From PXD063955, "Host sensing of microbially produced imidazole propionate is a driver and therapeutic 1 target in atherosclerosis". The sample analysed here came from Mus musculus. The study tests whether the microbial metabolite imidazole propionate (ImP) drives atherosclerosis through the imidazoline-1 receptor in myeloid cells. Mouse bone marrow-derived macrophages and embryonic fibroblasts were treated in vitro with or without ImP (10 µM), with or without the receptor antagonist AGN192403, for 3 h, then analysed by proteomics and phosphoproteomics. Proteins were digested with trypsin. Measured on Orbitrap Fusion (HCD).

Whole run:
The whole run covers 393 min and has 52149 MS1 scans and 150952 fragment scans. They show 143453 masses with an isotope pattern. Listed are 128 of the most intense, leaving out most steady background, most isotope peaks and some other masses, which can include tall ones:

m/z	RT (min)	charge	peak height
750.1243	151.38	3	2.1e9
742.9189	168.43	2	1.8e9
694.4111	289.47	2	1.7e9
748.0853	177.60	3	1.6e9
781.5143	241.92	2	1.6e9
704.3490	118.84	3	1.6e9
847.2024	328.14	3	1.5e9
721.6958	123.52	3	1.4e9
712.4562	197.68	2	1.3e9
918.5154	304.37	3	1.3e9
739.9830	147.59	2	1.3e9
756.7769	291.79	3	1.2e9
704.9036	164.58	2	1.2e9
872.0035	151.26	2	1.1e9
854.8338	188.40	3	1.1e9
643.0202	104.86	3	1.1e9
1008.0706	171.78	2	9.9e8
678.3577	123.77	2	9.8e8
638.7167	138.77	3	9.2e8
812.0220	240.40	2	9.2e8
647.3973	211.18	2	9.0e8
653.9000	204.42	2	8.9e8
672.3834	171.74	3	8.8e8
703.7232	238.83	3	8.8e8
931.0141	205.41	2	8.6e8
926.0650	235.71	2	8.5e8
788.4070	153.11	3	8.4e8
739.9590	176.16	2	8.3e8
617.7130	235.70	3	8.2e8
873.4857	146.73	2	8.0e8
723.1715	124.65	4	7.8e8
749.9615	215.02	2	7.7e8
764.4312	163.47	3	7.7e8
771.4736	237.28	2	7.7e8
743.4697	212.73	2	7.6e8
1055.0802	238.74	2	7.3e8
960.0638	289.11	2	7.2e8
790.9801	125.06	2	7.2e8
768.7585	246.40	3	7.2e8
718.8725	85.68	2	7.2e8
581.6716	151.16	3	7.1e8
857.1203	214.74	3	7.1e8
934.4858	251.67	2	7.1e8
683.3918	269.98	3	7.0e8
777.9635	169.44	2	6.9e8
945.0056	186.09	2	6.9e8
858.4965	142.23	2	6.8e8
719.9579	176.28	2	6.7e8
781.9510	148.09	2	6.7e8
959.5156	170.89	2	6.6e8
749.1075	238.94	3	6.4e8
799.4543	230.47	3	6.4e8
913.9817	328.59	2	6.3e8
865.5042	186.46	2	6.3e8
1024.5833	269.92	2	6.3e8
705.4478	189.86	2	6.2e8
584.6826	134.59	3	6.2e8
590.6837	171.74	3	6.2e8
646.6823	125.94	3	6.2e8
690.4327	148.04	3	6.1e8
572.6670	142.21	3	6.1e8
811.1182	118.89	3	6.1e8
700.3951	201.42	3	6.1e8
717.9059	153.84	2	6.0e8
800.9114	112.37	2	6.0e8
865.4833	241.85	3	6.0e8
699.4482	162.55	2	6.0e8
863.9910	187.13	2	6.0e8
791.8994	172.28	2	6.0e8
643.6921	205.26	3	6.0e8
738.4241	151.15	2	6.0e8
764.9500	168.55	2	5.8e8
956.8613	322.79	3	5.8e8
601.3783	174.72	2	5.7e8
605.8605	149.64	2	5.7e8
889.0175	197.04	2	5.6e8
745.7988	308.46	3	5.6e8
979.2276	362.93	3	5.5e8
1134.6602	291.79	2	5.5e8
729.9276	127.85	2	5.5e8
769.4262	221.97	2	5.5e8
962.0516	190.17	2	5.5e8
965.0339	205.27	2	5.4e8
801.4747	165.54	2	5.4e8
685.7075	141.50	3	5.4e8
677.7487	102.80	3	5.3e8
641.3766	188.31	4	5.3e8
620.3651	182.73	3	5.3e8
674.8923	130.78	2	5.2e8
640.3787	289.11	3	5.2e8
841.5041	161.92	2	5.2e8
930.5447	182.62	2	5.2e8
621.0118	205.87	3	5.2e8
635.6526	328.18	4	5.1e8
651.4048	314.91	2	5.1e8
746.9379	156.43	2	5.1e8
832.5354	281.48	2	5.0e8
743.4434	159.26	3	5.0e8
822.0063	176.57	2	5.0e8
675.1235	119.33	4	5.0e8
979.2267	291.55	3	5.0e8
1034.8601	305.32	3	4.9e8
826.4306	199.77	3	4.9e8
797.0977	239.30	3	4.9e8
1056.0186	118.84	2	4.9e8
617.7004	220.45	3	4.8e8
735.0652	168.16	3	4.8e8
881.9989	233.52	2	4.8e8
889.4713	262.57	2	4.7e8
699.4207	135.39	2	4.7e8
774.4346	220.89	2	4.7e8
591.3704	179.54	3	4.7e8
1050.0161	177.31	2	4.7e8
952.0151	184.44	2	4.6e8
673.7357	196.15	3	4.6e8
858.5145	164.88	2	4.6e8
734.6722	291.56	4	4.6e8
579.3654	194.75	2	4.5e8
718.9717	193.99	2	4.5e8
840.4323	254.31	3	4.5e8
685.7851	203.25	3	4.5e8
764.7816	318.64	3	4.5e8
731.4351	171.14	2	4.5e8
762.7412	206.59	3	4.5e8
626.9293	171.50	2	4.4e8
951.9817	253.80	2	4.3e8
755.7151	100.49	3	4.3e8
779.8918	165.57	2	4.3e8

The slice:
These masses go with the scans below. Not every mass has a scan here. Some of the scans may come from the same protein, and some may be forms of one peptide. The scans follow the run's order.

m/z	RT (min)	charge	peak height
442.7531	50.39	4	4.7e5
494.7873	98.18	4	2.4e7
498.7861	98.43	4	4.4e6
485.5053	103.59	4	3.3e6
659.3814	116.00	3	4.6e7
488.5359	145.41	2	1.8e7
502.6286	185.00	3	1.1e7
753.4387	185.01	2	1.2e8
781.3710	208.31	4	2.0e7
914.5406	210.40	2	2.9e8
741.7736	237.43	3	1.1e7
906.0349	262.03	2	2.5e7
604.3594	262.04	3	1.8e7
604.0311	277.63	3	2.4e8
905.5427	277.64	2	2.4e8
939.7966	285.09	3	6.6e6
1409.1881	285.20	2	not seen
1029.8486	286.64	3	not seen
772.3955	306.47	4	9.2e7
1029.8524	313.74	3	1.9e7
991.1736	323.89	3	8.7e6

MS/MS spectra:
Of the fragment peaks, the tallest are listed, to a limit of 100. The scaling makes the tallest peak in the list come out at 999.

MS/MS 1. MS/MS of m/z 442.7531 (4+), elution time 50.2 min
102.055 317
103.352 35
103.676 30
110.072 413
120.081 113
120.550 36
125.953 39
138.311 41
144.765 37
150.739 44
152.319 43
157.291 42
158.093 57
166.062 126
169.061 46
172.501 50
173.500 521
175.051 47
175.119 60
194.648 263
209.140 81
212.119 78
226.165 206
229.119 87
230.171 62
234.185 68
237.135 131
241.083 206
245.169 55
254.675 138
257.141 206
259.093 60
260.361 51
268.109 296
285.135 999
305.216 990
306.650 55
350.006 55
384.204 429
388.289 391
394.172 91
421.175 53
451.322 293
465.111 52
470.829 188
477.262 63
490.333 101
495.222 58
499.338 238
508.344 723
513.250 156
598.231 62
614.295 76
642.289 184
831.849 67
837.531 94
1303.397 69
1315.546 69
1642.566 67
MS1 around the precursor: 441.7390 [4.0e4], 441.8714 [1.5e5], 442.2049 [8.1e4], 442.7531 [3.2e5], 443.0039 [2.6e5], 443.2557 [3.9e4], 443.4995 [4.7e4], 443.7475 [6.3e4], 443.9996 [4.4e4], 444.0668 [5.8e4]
Candidate peptides:
1) FHVEEEGK(+304.21)GK(+304.21) [99%]
From: Phosphoglycerate kinase 1 (Pgk1, P09411) (or a close relative)
Fragment matches: 102.055: imm(E) | 110.072: imm(H) | 120.081: imm(F) | 209.140: int. HV-CO | 226.165: y1²⁺ | 229.119: int. VE | 237.135: int. HV | 241.083: int. EE-H2O | 254.675: y2²⁺ | 257.141: a2 | 259.093: int. EE | 285.135: b2 | 305.216: intact tag | 384.204: b3 | 451.322: y1 | 470.829: y3²⁺ | 490.333: y2-H2O | 495.222: int. HVEE | 499.338: y4²⁺ | 508.344: y2 | 513.250: b4 | 614.295: a5 | 642.289: b5

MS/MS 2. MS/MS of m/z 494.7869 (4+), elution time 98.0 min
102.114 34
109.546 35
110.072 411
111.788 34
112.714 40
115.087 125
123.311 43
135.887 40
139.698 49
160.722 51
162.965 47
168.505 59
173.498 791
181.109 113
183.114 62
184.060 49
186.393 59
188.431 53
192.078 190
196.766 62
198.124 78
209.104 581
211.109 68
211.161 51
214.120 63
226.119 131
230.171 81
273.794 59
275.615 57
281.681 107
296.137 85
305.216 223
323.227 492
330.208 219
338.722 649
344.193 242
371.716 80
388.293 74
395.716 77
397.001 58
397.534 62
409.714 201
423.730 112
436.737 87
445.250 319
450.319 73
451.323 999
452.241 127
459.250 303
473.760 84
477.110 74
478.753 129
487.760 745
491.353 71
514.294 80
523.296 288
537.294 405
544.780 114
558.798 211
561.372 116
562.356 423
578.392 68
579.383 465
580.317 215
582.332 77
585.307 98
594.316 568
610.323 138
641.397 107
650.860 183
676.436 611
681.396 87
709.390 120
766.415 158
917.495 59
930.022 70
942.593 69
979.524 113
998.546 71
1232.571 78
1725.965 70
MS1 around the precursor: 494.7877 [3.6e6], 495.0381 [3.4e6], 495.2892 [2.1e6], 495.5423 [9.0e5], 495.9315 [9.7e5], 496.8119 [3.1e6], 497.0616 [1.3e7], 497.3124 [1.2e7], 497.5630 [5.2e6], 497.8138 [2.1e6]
Candidate peptides:
1) (+304.21)-AHSSMVGVNLPQK(+304.21) [99%]
From: Phosphoglycerate kinase 1 (Pgk1, P09411)
Fragment matches: 110.072: imm(H) | 198.124: int. PQ-CO | 214.120: int. VN | 226.119: int. PQ | 281.681: y2-NH3²⁺ | 305.216: intact tag | 330.208: y3-NH3²⁺ | 338.722: y3²⁺ | 344.193: b4²⁺ | 409.714: b5²⁺ | 451.323: y1 | 459.250: b6²⁺ | 478.753: b7-H2O²⁺ | 487.760: b7²⁺ | 537.294: b8²⁺ | 561.372: y2-H2O | 562.356: y2-NH3 | 579.383: y2 | 582.332: b3-H2O | 585.307: b9-H2O²⁺ | 594.316: b9²⁺ | 650.860: b10²⁺ | 676.436: y3 | 917.495: b6

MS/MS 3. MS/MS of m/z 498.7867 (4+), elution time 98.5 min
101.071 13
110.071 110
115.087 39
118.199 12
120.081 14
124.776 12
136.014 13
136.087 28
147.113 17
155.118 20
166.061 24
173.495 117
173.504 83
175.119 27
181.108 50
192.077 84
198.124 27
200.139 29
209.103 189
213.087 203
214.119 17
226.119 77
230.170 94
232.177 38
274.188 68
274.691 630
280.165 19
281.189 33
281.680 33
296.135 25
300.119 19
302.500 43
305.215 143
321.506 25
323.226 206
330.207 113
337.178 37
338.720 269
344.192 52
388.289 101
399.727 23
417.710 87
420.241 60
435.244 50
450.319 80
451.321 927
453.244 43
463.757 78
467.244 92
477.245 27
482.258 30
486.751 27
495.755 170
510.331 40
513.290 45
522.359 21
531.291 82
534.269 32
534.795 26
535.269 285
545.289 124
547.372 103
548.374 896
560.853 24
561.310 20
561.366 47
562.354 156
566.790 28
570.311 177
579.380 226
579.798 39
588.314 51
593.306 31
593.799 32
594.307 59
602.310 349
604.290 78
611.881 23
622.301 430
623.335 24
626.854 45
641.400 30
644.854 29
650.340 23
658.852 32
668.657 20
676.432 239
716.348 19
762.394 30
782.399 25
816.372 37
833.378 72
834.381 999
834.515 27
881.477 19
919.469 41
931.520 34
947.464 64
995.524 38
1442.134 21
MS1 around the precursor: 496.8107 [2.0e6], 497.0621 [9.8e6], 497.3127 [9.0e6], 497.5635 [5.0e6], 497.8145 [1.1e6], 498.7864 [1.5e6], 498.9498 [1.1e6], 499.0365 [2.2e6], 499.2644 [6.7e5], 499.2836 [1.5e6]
Relative to scan 2, the neutral mass is about 16.00 Da heavier. The peaks in common include scan 2's b4²⁺, y1, y2, y3 and y3²⁺. Moved by the same mass, divided by the ion's charge: scan 2's b5²⁺ to 417.710, b6²⁺ to 467.244, b7²⁺ to 495.755, b8²⁺ to 545.289, b9²⁺ to 602.310.
Candidate peptides:
1) (+304.21)-AHSSM(+15.99)VGVNLPQK(+304.21) [99%]
From: Phosphoglycerate kinase 1 (Pgk1, P09411)
Fragment matches: 101.071: imm(Q) | 110.071: imm(H) | 281.680: y2-NH3²⁺ | 305.215: intact tag | 330.207: y3-NH3²⁺ | 338.720: y3²⁺ | 344.192: b4²⁺ | 417.710: b5²⁺ | 451.321: y1 | 453.244: int. NLPQ | 467.244: b6²⁺ | 486.751: b7-H2O²⁺ | 495.755: b7²⁺ | 545.289: b8²⁺ | 561.366: y2-H2O | 562.354: y2-NH3 | 579.380: y2 | 593.306: b9-H2O²⁺ | 593.799: b9-NH3²⁺ | 602.310: b9²⁺ | 650.340: b10-NH3²⁺ | 658.852: b10²⁺ | 676.432: y3

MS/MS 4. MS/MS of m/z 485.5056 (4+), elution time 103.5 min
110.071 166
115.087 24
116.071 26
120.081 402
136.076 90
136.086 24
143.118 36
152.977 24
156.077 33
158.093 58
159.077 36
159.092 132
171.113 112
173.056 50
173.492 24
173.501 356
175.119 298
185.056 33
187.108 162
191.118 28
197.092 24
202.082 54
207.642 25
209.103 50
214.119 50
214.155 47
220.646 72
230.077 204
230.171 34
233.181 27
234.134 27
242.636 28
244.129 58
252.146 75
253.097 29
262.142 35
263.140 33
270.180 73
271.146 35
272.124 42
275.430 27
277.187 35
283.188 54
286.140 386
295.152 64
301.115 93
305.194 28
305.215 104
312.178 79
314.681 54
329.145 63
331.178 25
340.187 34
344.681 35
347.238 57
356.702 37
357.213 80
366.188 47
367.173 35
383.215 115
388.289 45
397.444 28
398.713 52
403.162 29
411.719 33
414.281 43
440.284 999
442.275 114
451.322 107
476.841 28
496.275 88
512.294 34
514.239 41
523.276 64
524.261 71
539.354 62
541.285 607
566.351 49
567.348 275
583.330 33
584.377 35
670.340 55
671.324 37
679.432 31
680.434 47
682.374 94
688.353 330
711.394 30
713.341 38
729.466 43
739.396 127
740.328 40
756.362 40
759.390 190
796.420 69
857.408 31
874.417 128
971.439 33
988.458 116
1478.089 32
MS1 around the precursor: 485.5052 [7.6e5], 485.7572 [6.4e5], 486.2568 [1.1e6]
Candidate peptides:
1) (+304.21)-LGDVYVNDAFGTAHR [99%]
From: Phosphoglycerate kinase 1 (Pgk1, P09411) (or a close relative)
Fragment matches: 110.071: imm(H) | 120.081: imm(F) | 136.076: imm(Y) | 158.093: y1-NH3 | 175.119: y1 | 242.636: y4²⁺ | 262.142: y5-H2O²⁺ | 271.146: y5²⁺ | 272.124: int. GDV | 295.152: y2-NH3 | 301.115: int. NDA | 305.215: intact tag | 312.178: y2 | 329.145: int. VND | 344.681: y6²⁺ | 366.188: y3-NH3 | 367.173: int. GTAH | 383.215: y3 | 523.276: y5-H2O | 524.261: y5-NH3 | 541.285: y5 | 670.340: y6-H2O | 671.324: y6-NH3 | 688.353: y6 | 759.390: y7 | 874.417: y8 | 971.439: y9-NH3 | 988.458: y9

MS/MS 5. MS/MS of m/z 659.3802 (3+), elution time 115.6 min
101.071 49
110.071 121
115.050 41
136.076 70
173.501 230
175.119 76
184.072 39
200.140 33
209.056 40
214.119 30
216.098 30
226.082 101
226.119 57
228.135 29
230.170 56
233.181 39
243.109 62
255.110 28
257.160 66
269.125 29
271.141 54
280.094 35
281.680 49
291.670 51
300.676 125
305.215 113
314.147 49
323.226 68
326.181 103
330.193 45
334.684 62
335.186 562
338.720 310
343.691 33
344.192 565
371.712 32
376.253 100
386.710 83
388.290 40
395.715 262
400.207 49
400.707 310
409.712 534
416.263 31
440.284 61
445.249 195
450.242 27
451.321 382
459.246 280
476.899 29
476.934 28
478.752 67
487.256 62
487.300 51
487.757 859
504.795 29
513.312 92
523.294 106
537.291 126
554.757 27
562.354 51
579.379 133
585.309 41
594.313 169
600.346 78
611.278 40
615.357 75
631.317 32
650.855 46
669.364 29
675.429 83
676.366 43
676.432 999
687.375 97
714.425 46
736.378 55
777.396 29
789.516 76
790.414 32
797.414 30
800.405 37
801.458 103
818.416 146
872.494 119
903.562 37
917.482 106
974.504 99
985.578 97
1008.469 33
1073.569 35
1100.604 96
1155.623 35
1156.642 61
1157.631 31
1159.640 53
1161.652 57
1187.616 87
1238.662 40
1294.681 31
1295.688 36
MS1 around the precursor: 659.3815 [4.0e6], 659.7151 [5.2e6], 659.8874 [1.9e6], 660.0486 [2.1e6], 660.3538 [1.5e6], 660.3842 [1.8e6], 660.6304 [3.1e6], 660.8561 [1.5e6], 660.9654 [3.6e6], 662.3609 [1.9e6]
The same neutral mass as scan 2, at another charge, but 18 min later. The peaks in common include scan 2's b7²⁺, b8²⁺, b9²⁺, b10²⁺, y1, y2, y3 and y3²⁺.
Candidate peptides:
1) (+304.21)-AHSSMVGVNLPQK(+304.21) [99%]
From: Phosphoglycerate kinase 1 (Pgk1, P09411)
Fragment matches: 101.071: imm(Q) | 110.071: imm(H) | 200.140: int. NL-CO | 214.119: int. VN | 226.119: int. PQ | 228.135: int. NL | 257.160: b2²⁺ | 271.141: int. GVN | 281.680: y2-NH3²⁺ | 291.670: b3-H2O²⁺ | 300.676: b3²⁺ | 305.215: intact tag | 335.186: b4-H2O²⁺ | 338.720: y3²⁺ | 344.192: b4²⁺ | 376.253: b1 | 400.707: b5-H2O²⁺ | 409.712: b5²⁺ | 450.242: b6-H2O²⁺ | 451.321: y1 | 459.246: b6²⁺ | 478.752: b7-H2O²⁺ | 487.757: b7²⁺ | 513.312: b2 | 537.291: b8²⁺ | 562.354: y2-NH3 | 579.379: y2 | 585.309: b9-H2O²⁺ | 594.313: b9²⁺ | 600.346: b3 | 650.855: b10²⁺ | 669.364: b4-H2O | 676.432: y3 | 687.375: b4 | 789.516: y4 | 800.405: b5-H2O | 818.416: b5 | 903.562: y5 | 917.482: b6 | 974.504: b7 | 1073.569: b8 | 1187.616: b9
Probably co-isolated: (+304.21)-NQALNTDNYGHDLASVQALQR, 4+, precursor 658.84. Ions: 175.119: y1 | 416.263: y3 | 487.300: y4 | 615.357: y5 | 714.425: y6 | 801.458: y7 | 872.494: y8 | 985.578: y9 | 1100.604: y10 | 1294.681: y12

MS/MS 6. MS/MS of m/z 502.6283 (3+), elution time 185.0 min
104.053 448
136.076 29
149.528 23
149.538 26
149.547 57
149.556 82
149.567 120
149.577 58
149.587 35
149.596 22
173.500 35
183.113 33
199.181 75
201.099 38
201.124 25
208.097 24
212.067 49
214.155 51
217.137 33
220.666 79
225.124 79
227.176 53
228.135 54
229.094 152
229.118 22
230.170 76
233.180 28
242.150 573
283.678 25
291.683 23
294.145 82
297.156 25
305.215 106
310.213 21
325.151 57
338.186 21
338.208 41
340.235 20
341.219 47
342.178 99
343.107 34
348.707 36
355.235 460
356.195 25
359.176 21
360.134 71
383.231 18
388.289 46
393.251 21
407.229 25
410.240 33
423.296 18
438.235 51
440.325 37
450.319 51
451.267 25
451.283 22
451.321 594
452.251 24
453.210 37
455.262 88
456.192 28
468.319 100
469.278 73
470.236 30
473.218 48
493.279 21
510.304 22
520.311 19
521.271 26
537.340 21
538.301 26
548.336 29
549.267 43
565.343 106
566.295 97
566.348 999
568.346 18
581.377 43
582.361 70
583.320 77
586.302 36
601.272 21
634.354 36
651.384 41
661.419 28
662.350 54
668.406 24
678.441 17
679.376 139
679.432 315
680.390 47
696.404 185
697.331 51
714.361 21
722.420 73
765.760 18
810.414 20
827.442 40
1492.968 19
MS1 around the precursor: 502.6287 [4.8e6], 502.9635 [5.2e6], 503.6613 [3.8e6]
Candidate peptides:
1) IQLINNMLDK(+304.21) [99%]
From: Phosphoglycerate kinase 1 (Pgk1, P09411)
Fragment matches: 104.053: imm(M) | 199.181: int. LI-CO | 201.099: int. NN-CO | 201.124: int. LD-CO | 214.155: a2 | 225.124: b2-NH3 | 227.176: int. LI | 228.135: int. IN | 229.094: int. NN | 229.118: int. LD | 242.150: b2 | 283.678: y2²⁺ | 305.215: intact tag | 338.208: b3-NH3 | 341.219: int. LIN | 342.178: int. INN | 355.235: b3 | 359.176: int. NML | 360.134: int. NNM | 440.325: a4 | 451.321: y1 | 455.262: int. LINN | 468.319: b4 | 469.278: int. QLIN | 473.218: int. INNM | 548.336: y2-H2O | 566.348: y2 | 582.361: b5 | 661.419: y3-H2O | 668.406: a6 | 679.376: b6-NH3 | 679.432: y3 | 696.404: b6 | 810.414: b7-NH3 | 827.442: b7

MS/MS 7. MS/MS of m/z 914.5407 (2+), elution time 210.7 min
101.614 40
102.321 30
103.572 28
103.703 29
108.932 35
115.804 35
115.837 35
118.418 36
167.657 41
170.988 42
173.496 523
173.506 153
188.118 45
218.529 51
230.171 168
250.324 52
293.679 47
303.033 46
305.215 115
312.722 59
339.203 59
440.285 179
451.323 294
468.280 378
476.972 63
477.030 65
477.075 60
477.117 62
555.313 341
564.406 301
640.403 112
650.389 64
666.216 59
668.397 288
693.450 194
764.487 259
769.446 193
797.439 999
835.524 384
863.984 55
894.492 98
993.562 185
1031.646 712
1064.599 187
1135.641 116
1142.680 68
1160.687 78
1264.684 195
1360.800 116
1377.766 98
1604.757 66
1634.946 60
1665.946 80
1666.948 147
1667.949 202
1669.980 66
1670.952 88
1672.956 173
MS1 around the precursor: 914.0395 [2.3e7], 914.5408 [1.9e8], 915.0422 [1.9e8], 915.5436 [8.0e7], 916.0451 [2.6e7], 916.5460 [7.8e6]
Candidate peptides:
1) (+304.21)-YSLEPVAAELK(+304.21) [99%]
From: Phosphoglycerate kinase 1 (Pgk1, P09411)
Fragment matches: 305.215: intact tag | 339.203: int. PVAA | 440.285: a1 | 451.323: y1 | 468.280: b1 | 555.313: b2 | 564.406: y2 | 640.403: a3 | 650.389: b3-H2O | 668.397: b3 | 693.450: y3 | 764.487: y4 | 769.446: a4 | 797.439: b4 | 835.524: y5 | 894.492: b5 | 993.562: b6 | 1031.646: y7 | 1064.599: b7 | 1135.641: b8 | 1142.680: y8-H2O | 1160.687: y8 | 1264.684: b9 | 1360.800: y10 | 1377.766: b10

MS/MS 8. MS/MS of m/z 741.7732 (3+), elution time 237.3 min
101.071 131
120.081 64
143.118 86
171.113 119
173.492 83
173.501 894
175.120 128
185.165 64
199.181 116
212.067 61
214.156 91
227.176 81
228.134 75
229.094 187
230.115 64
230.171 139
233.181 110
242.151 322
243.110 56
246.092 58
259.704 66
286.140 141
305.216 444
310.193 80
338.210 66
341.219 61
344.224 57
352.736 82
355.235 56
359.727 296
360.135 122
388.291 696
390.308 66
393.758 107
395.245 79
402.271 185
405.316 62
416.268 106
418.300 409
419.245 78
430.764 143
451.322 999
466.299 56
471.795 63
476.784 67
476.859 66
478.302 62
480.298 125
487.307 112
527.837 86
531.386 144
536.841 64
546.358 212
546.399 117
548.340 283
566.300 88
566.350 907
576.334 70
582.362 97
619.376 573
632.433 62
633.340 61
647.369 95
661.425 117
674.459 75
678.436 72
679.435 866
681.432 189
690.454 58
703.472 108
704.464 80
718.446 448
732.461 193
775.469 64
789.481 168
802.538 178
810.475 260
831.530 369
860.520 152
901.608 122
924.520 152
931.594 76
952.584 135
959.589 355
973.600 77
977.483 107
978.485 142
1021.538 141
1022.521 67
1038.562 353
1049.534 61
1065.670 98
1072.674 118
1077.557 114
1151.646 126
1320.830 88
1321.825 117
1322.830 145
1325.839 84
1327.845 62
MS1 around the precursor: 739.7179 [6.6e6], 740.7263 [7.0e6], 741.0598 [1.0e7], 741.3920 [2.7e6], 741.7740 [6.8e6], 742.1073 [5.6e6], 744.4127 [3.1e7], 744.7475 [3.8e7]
Against scan 6, this peptide measures about 717.43 Da heavier. Recurring here: that scan's y1, y2 and y3. Shifted by that mass: that scan's b2 to 959.589 (b6 here), b3 to 1072.674 (b7 here).
Candidate peptides:
1) VADK(+304.21)IQLINNMLDK(+304.21) [99%]
From: Phosphoglycerate kinase 1 (Pgk1, P09411)
Fragment matches: 101.071: imm(Q) | 143.118: a2 | 171.113: b2 | 286.140: b3 | 305.216: intact tag | 341.219: int. LIN | 355.235: int. IQL | 359.727: b4²⁺ | 360.135: int. NNM | 416.268: b5²⁺ | 451.322: y1 | 480.298: b6²⁺ | 527.837: b7-H2O²⁺ | 536.841: b7²⁺ | 548.340: y2-H2O | 566.350: y2 | 619.376: int. ADK(+304.21) | 661.425: y3-H2O | 674.459: int. K(+304.21)IQ | 679.435: y3 | 690.454: a4 | 718.446: b4 | 732.461: int. ADK(+304.21)I | 789.481: int. DK(+304.21)IQ | 810.475: y4 | 831.530: b5 | 924.520: y5 | 931.594: a6 | 959.589: b6 | 1021.538: y6-NH3 | 1038.562: y6 | 1072.674: b7 | 1151.646: y7

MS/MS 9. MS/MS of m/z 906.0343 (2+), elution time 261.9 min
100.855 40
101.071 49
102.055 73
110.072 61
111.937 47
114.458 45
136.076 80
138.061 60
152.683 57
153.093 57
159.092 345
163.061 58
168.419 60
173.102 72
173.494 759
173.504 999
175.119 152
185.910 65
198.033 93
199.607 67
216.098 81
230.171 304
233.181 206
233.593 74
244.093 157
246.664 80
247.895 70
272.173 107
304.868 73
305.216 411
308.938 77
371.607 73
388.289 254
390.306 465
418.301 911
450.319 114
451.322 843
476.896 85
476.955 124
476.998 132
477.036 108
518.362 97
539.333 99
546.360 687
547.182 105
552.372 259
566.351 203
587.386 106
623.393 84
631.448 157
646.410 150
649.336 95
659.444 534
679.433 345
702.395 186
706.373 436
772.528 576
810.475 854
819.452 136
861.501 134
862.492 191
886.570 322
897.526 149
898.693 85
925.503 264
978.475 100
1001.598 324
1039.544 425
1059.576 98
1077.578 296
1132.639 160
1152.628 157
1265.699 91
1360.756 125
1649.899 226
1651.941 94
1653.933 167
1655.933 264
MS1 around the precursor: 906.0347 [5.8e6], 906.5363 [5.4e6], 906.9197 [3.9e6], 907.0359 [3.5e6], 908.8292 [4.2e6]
Compared with scan 6, the neutral mass is about 305.19 Da heavier. Shared peaks include that scan's y1, y2 and y3. Moved by the same mass: that scan's b6 to 1001.598, b7 to 1132.639.
Candidate peptides:
1) (+304.21)-IQLINN(+0.98)MLDK(+304.21) [99%]
From: Phosphoglycerate kinase 1 (Pgk1, P09411)
Fragment matches: 101.071: imm(Q) | 305.216: intact tag | 390.306: a1 | 418.301: b1 | 451.322: y1 | 518.362: a2 | 546.360: b2 | 566.351: y2 | 631.448: a3 | 659.444: b3 | 679.433: y3 | 772.528: b4 | 810.475: y4 | 886.570: b5 | 897.526: precursor-NH3²⁺ | 925.503: y5 | 1001.598: b6 | 1039.544: y6 | 1132.639: b7 | 1152.628: y7 | 1360.756: b9

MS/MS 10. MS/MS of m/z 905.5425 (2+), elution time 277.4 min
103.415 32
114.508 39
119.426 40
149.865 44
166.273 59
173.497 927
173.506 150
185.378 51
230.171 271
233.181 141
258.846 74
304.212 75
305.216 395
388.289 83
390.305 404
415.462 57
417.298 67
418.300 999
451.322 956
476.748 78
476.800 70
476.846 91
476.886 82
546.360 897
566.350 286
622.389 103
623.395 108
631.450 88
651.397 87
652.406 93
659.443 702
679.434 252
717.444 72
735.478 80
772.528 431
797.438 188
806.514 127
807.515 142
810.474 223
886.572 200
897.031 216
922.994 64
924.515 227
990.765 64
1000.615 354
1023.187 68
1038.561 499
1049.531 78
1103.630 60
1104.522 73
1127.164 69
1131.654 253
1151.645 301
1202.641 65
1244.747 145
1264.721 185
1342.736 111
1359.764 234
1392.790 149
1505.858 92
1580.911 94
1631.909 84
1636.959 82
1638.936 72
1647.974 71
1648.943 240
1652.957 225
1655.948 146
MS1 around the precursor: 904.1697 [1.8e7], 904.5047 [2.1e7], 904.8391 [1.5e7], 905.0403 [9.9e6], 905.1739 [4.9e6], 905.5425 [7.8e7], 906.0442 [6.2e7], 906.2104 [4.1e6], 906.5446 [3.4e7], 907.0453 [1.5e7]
Compared with scan 6, the neutral mass is about 304.21 Da heavier. The peaks in common include scan 6's y1, y2 and y3. Moved by the same mass: scan 6's b2 to 546.360, b3 to 659.443, b4 to 772.528, b5 to 886.572, b6 to 1000.615.
Candidate peptides:
1) (+304.21)-IQLINNMLDK(+304.21) [99%]
From: Phosphoglycerate kinase 1 (Pgk1, P09411)
Fragment matches: 305.216: intact tag | 390.305: a1 | 418.300: b1 | 451.322: y1 | 546.360: b2 | 566.350: y2 | 631.450: a3 | 659.443: b3 | 679.434: y3 | 772.528: b4 | 810.474: y4 | 886.572: b5 | 897.031: precursor-NH3²⁺ | 924.515: y5 | 1000.615: b6 | 1038.561: y6 | 1131.654: b7 | 1151.645: y7 | 1244.747: b8 | 1264.721: y8 | 1342.736: b9-NH3 | 1359.764: b9 | 1392.790: y9

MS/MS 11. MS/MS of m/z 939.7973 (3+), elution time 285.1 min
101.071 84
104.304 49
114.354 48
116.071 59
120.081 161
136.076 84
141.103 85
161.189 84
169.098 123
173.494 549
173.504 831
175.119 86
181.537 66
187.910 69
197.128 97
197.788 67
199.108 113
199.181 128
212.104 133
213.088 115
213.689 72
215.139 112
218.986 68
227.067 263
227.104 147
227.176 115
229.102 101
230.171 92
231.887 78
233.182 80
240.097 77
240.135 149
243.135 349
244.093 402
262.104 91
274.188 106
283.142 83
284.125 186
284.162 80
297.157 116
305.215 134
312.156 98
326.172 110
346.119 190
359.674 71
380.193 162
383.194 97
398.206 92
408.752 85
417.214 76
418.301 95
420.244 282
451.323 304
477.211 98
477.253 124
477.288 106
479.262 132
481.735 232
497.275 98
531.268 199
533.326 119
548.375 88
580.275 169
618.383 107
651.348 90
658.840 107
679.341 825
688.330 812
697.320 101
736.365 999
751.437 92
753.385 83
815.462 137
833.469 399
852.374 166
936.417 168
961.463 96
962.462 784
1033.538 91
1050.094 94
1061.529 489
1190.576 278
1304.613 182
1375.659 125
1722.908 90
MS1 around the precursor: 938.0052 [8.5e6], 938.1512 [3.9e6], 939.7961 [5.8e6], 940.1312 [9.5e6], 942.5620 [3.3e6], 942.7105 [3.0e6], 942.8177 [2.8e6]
Candidate peptides:
1) (+304.21)-DC(+57.02)VGPEVENAC(+57.02)ANPAAGTVILLEN [90%]
From: Phosphoglycerate kinase 1 (Pgk1, P09411)
Fragment matches: 240.135: int. PAA | 244.093: y2-H2O | 262.104: y2 | 283.142: int. ANP | 284.125: int. GPE | 297.157: int. PAAG | 305.215: intact tag | 326.172: int. PEV | 346.119: int. NAC(+57.02) | 383.194: int. VGPE | 398.206: int. PAAGT | 420.244: b1 | 497.275: int. PAAGTV | 580.275: b2 | 651.348: a3 | 679.341: b3 | 736.365: b4 | 962.462: b6 | 1033.538: a7 | 1061.529: b7 | 1190.576: b8 | 1304.613: b9 | 1375.659: b10

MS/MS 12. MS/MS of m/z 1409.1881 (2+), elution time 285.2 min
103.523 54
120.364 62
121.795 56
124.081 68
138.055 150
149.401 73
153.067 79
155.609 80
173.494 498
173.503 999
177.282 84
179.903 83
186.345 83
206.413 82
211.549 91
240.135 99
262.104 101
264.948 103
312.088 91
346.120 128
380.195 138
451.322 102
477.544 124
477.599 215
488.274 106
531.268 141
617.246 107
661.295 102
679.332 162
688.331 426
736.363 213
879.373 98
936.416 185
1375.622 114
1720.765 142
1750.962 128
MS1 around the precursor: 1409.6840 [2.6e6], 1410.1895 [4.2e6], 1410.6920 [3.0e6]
Candidate peptides:
1) (+304.21)-DC(+57.02)VGPEVENAC(+57.02)ANPAAGTVILLEN [90%]
From: Phosphoglycerate kinase 1 (Pgk1, P09411)
Fragment matches: 262.104: y2 | 488.274: y4 | 736.363: b4 | 1720.765: b13

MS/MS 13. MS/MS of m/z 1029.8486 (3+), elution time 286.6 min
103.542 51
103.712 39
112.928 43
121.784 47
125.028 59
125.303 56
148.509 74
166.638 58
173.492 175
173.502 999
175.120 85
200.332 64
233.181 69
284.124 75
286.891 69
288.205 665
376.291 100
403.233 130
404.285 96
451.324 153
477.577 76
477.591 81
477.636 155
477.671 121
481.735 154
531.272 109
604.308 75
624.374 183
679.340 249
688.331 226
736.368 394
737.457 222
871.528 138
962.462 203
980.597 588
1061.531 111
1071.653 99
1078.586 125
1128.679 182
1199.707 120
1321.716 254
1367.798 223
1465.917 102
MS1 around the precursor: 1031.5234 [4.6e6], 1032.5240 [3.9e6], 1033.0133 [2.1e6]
Compared with scan 11, the neutral mass is about 270.15 Da heavier. Shared peaks include scan 11's b3, b4, b6 and b7.
Candidate peptides:
1) (+304.21)-DC(+57.02)VGPEVENAC(+57.02)ANPAAGTVILLEN(+0.98)LR [90%]
From: Phosphoglycerate kinase 1 (Pgk1, P09411)
Fragment matches: 175.120: y1 | 284.124: int. GPE | 288.205: y2 | 403.233: y3 | 679.340: b3 | 736.368: b4 | 871.528: y7 | 962.462: b6 | 1061.531: b7 | 1071.653: y9 | 1128.679: y10 | 1199.707: y11 | 1367.798: y13

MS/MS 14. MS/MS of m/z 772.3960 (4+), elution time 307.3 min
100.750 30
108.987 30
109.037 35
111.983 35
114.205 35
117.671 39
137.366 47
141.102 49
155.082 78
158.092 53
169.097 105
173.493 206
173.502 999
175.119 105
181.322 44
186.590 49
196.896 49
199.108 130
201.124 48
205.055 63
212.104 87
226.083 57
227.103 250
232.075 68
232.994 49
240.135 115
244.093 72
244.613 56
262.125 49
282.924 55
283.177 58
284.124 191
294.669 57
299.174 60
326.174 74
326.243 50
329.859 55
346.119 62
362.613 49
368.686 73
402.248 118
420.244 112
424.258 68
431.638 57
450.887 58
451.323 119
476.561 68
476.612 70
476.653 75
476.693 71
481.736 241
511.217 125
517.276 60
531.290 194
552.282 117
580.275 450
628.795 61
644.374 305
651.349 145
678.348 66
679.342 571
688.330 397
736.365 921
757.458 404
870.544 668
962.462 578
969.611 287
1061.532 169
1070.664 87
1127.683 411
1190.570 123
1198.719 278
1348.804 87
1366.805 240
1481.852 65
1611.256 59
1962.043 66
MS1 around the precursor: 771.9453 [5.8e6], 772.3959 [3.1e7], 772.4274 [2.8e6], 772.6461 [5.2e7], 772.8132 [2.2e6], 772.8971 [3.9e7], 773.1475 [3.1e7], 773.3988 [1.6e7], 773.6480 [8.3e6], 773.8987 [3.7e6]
Relative to scan 13, the neutral mass is about 0.97 Da lighter. Shared peaks include that scan's b3, b4, b6, b7 and y1. Shifted by that mass: scan 13's y7 to 870.544, y9 to 1070.664, y11 to 1198.719, y13 to 1366.805.
Candidate peptides:
1) (+304.21)-DC(+57.02)VGPEVENAC(+57.02)ANPAAGTVILLENLR [99%]
From: Phosphoglycerate kinase 1 (Pgk1, P09411)
Fragment matches: 141.102: int. PA-CO | 155.082: int. GP | 158.092: y1-NH3 | 169.097: int. PA | 175.119: y1 | 199.108: int. PE-CO | 201.124: int. TV | 212.104: int. NP | 226.083: int. EN-H2O | 227.103: int. PE | 232.075: int. AC(+57.02) | 240.135: int. PAA | 244.093: int. EN | 284.124: int. GPE | 326.174: int. PEV | 326.243: int. VIL | 346.119: int. NAC(+57.02) | 402.248: y3 | 420.244: b1 | 531.290: y4 | 552.282: a2 | 580.275: b2 | 644.374: y5 | 651.349: a3 | 679.342: b3 | 736.365: b4 | 757.458: y6 | 870.544: y7 | 962.462: b6 | 969.611: y8 | 1061.532: b7 | 1070.664: y9 | 1127.683: y10 | 1190.570: b8 | 1198.719: y11 | 1348.804: y13-H2O | 1366.805: y13

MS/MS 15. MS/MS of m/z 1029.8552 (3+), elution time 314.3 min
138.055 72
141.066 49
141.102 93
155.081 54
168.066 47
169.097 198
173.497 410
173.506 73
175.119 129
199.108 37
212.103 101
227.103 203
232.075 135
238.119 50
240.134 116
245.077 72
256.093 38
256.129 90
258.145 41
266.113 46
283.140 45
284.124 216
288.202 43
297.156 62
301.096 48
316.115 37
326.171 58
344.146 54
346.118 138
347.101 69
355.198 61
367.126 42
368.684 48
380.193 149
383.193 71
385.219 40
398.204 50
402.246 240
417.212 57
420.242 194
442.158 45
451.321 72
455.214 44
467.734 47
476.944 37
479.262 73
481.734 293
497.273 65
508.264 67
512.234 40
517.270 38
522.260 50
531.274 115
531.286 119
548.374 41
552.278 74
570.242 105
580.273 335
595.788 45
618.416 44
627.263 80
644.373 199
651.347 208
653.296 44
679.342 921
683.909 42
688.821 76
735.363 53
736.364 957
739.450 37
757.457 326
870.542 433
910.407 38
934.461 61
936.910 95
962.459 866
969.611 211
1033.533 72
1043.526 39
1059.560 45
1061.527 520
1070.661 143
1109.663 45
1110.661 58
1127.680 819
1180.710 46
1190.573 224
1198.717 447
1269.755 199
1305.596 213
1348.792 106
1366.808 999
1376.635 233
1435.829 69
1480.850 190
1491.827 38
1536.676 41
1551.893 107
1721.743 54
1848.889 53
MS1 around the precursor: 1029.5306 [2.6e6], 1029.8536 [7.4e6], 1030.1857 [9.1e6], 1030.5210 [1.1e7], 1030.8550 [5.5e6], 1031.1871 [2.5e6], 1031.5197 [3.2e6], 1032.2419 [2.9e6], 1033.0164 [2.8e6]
Same precursor as scan 13, but 28 min later. A modification may sit on another residue here, which would move the fragments between the two sites. The peaks in common include that scan's b3, b4, b6, b7, y1 and y2.
Candidate peptides:
1) (+304.21)-DC(+57.02)VGPEVEN(+0.98)AC(+57.02)ANPAAGTVILLENLR [99%]
From: Phosphoglycerate kinase 1 (Pgk1, P09411)
Fragment matches: 141.102: int. PA-CO | 155.081: int. GP | 169.097: int. PA | 175.119: y1 | 199.108: int. PE-CO | 212.103: int. NP | 227.103: int. PE | 232.075: int. AC(+57.02) | 240.134: int. PAA | 245.077: int. EN(+0.98) | 258.145: int. GTV | 266.113: int. GPE-H2O | 283.140: int. ANP | 284.124: int. GPE | 288.202: y2 | 297.156: int. PAAG | 316.115: int. EN(+0.98)A | 326.171: int. PEV | 344.146: int. VEN(+0.98) | 346.118: int. C(+57.02)AN | 347.101: int. N(+0.98)AC(+57.02) | 383.193: int. VGPE | 385.219: y3-NH3 | 398.204: int. PAAGT | 402.246: y3 | 420.242: b1 | 455.214: int. PEVE | 497.273: int. PAAGTV | 531.286: y4 | 552.278: a2 | 570.242: int. PEVEN(+0.98) | 580.273: b2 | 644.373: y5 | 651.347: a3 | 679.342: b3 | 683.909: y13²⁺ | 736.364: b4 | 739.450: y6-H2O | 757.457: y6 | 870.542: y7 | 934.461: a6 | 962.459: b6 | 969.611: y8 | 1033.533: a7 | 1043.526: b7-H2O | 1061.527: b7 | 1070.661: y9 | 1109.663: y10-H2O | 1110.661: y10-NH3 | 1127.680: y10 | 1180.710: y11-H2O | 1190.573: b8 | 1198.717: y11 | 1269.755: y12 | 1305.596: b9 | 1348.792: y13-H2O | 1366.808: y13 | 1376.635: b10 | 1480.850: y14 | 1536.676: b11 | 1551.893: y15 | 1721.743: b13

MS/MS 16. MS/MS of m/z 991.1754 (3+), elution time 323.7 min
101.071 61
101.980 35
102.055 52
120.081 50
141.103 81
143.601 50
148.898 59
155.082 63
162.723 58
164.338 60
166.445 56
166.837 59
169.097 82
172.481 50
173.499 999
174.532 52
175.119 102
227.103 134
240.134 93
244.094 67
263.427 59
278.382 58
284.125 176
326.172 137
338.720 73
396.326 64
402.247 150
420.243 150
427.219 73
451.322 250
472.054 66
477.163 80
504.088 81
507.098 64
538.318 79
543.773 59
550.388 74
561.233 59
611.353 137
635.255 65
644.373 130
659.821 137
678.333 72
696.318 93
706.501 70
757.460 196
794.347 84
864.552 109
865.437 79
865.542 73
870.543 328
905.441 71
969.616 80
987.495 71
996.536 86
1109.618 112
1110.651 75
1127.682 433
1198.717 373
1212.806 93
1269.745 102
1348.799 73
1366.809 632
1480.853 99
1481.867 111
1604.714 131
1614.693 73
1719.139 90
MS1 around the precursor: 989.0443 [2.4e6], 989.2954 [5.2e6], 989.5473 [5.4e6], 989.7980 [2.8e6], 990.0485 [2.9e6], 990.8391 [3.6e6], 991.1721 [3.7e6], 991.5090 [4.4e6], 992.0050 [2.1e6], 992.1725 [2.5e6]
Compared with scan 14, the neutral mass is about 115.05 Da lighter. Recurring here: that scan's y3, y5, y6, y7, y8, y10, y11 and y13.
Candidate peptides:
1) (+304.21)-C(+57.02)VGPEVENAC(+57.02)ANPAAGTVILLENLR [90%]
From: Phosphoglycerate kinase 1 (Pgk1, P09411)
Fragment matches: 102.055: imm(E) | 175.119: y1 | 240.134: int. PAA | 284.125: int. GPE | 326.172: int. PEV | 402.247: y3 | 644.373: y5 | 757.460: y6 | 870.543: y7 | 969.616: y8 | 1110.651: y10-NH3 | 1127.682: y10 | 1198.717: y11 | 1269.745: y12 | 1348.799: y13-H2O | 1366.809: y13 | 1480.853: y14 | 1481.867: y14 13C

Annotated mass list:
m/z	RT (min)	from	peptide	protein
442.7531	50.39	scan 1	FHVEEEGK(+304.21)GK(+304.21)	Pgk1 (or a close relative)
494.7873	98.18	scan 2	(+304.21)-AHSSMVGVNLPQK(+304.21)	Pgk1
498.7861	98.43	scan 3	(+304.21)-AHSSM(+15.99)VGVNLPQK(+304.21)	Pgk1
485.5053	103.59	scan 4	(+304.21)-LGDVYVNDAFGTAHR	Pgk1 (or a close relative)
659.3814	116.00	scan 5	(+304.21)-AHSSMVGVNLPQK(+304.21)	Pgk1
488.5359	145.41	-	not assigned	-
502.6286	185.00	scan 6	IQLINNMLDK(+304.21)	Pgk1
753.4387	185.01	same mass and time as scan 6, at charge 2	IQLINNMLDK(+304.21)	Pgk1
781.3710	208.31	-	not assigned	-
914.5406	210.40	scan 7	(+304.21)-YSLEPVAAELK(+304.21)	Pgk1
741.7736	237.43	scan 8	VADK(+304.21)IQLINNMLDK(+304.21)	Pgk1
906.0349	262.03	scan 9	(+304.21)-IQLINN(+0.98)MLDK(+304.21)	Pgk1
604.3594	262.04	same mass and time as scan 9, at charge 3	(+304.21)-IQLINN(+0.98)MLDK(+304.21)	Pgk1
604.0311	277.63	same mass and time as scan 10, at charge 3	(+304.21)-IQLINNMLDK(+304.21)	Pgk1
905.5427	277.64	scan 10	(+304.21)-IQLINNMLDK(+304.21)	Pgk1
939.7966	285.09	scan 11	(+304.21)-DC(+57.02)VGPEVENAC(+57.02)ANPAAGTVILLEN	Pgk1
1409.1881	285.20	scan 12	(+304.21)-DC(+57.02)VGPEVENAC(+57.02)ANPAAGTVILLEN	Pgk1
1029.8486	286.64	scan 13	(+304.21)-DC(+57.02)VGPEVENAC(+57.02)ANPAAGTVILLEN(+0.98)LR	Pgk1
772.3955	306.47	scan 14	(+304.21)-DC(+57.02)VGPEVENAC(+57.02)ANPAAGTVILLENLR	Pgk1
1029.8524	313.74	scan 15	(+304.21)-DC(+57.02)VGPEVEN(+0.98)AC(+57.02)ANPAAGTVILLENLR	Pgk1
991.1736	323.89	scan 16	(+304.21)-C(+57.02)VGPEVENAC(+57.02)ANPAAGTVILLENLR	Pgk1

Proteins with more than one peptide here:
- Scans 1, 2, 3, 4, 5, 6, 7, 8, 9, 10, 11, 12, 13, 14, 15 and 16: 9 peptides of Phosphoglycerate kinase 1 (Pgk1, P09411). These scans cover residues 76-86, 98-133, 157-184 and 217-230 of its 417 residues. 2 of the peptides could also come from a close relative.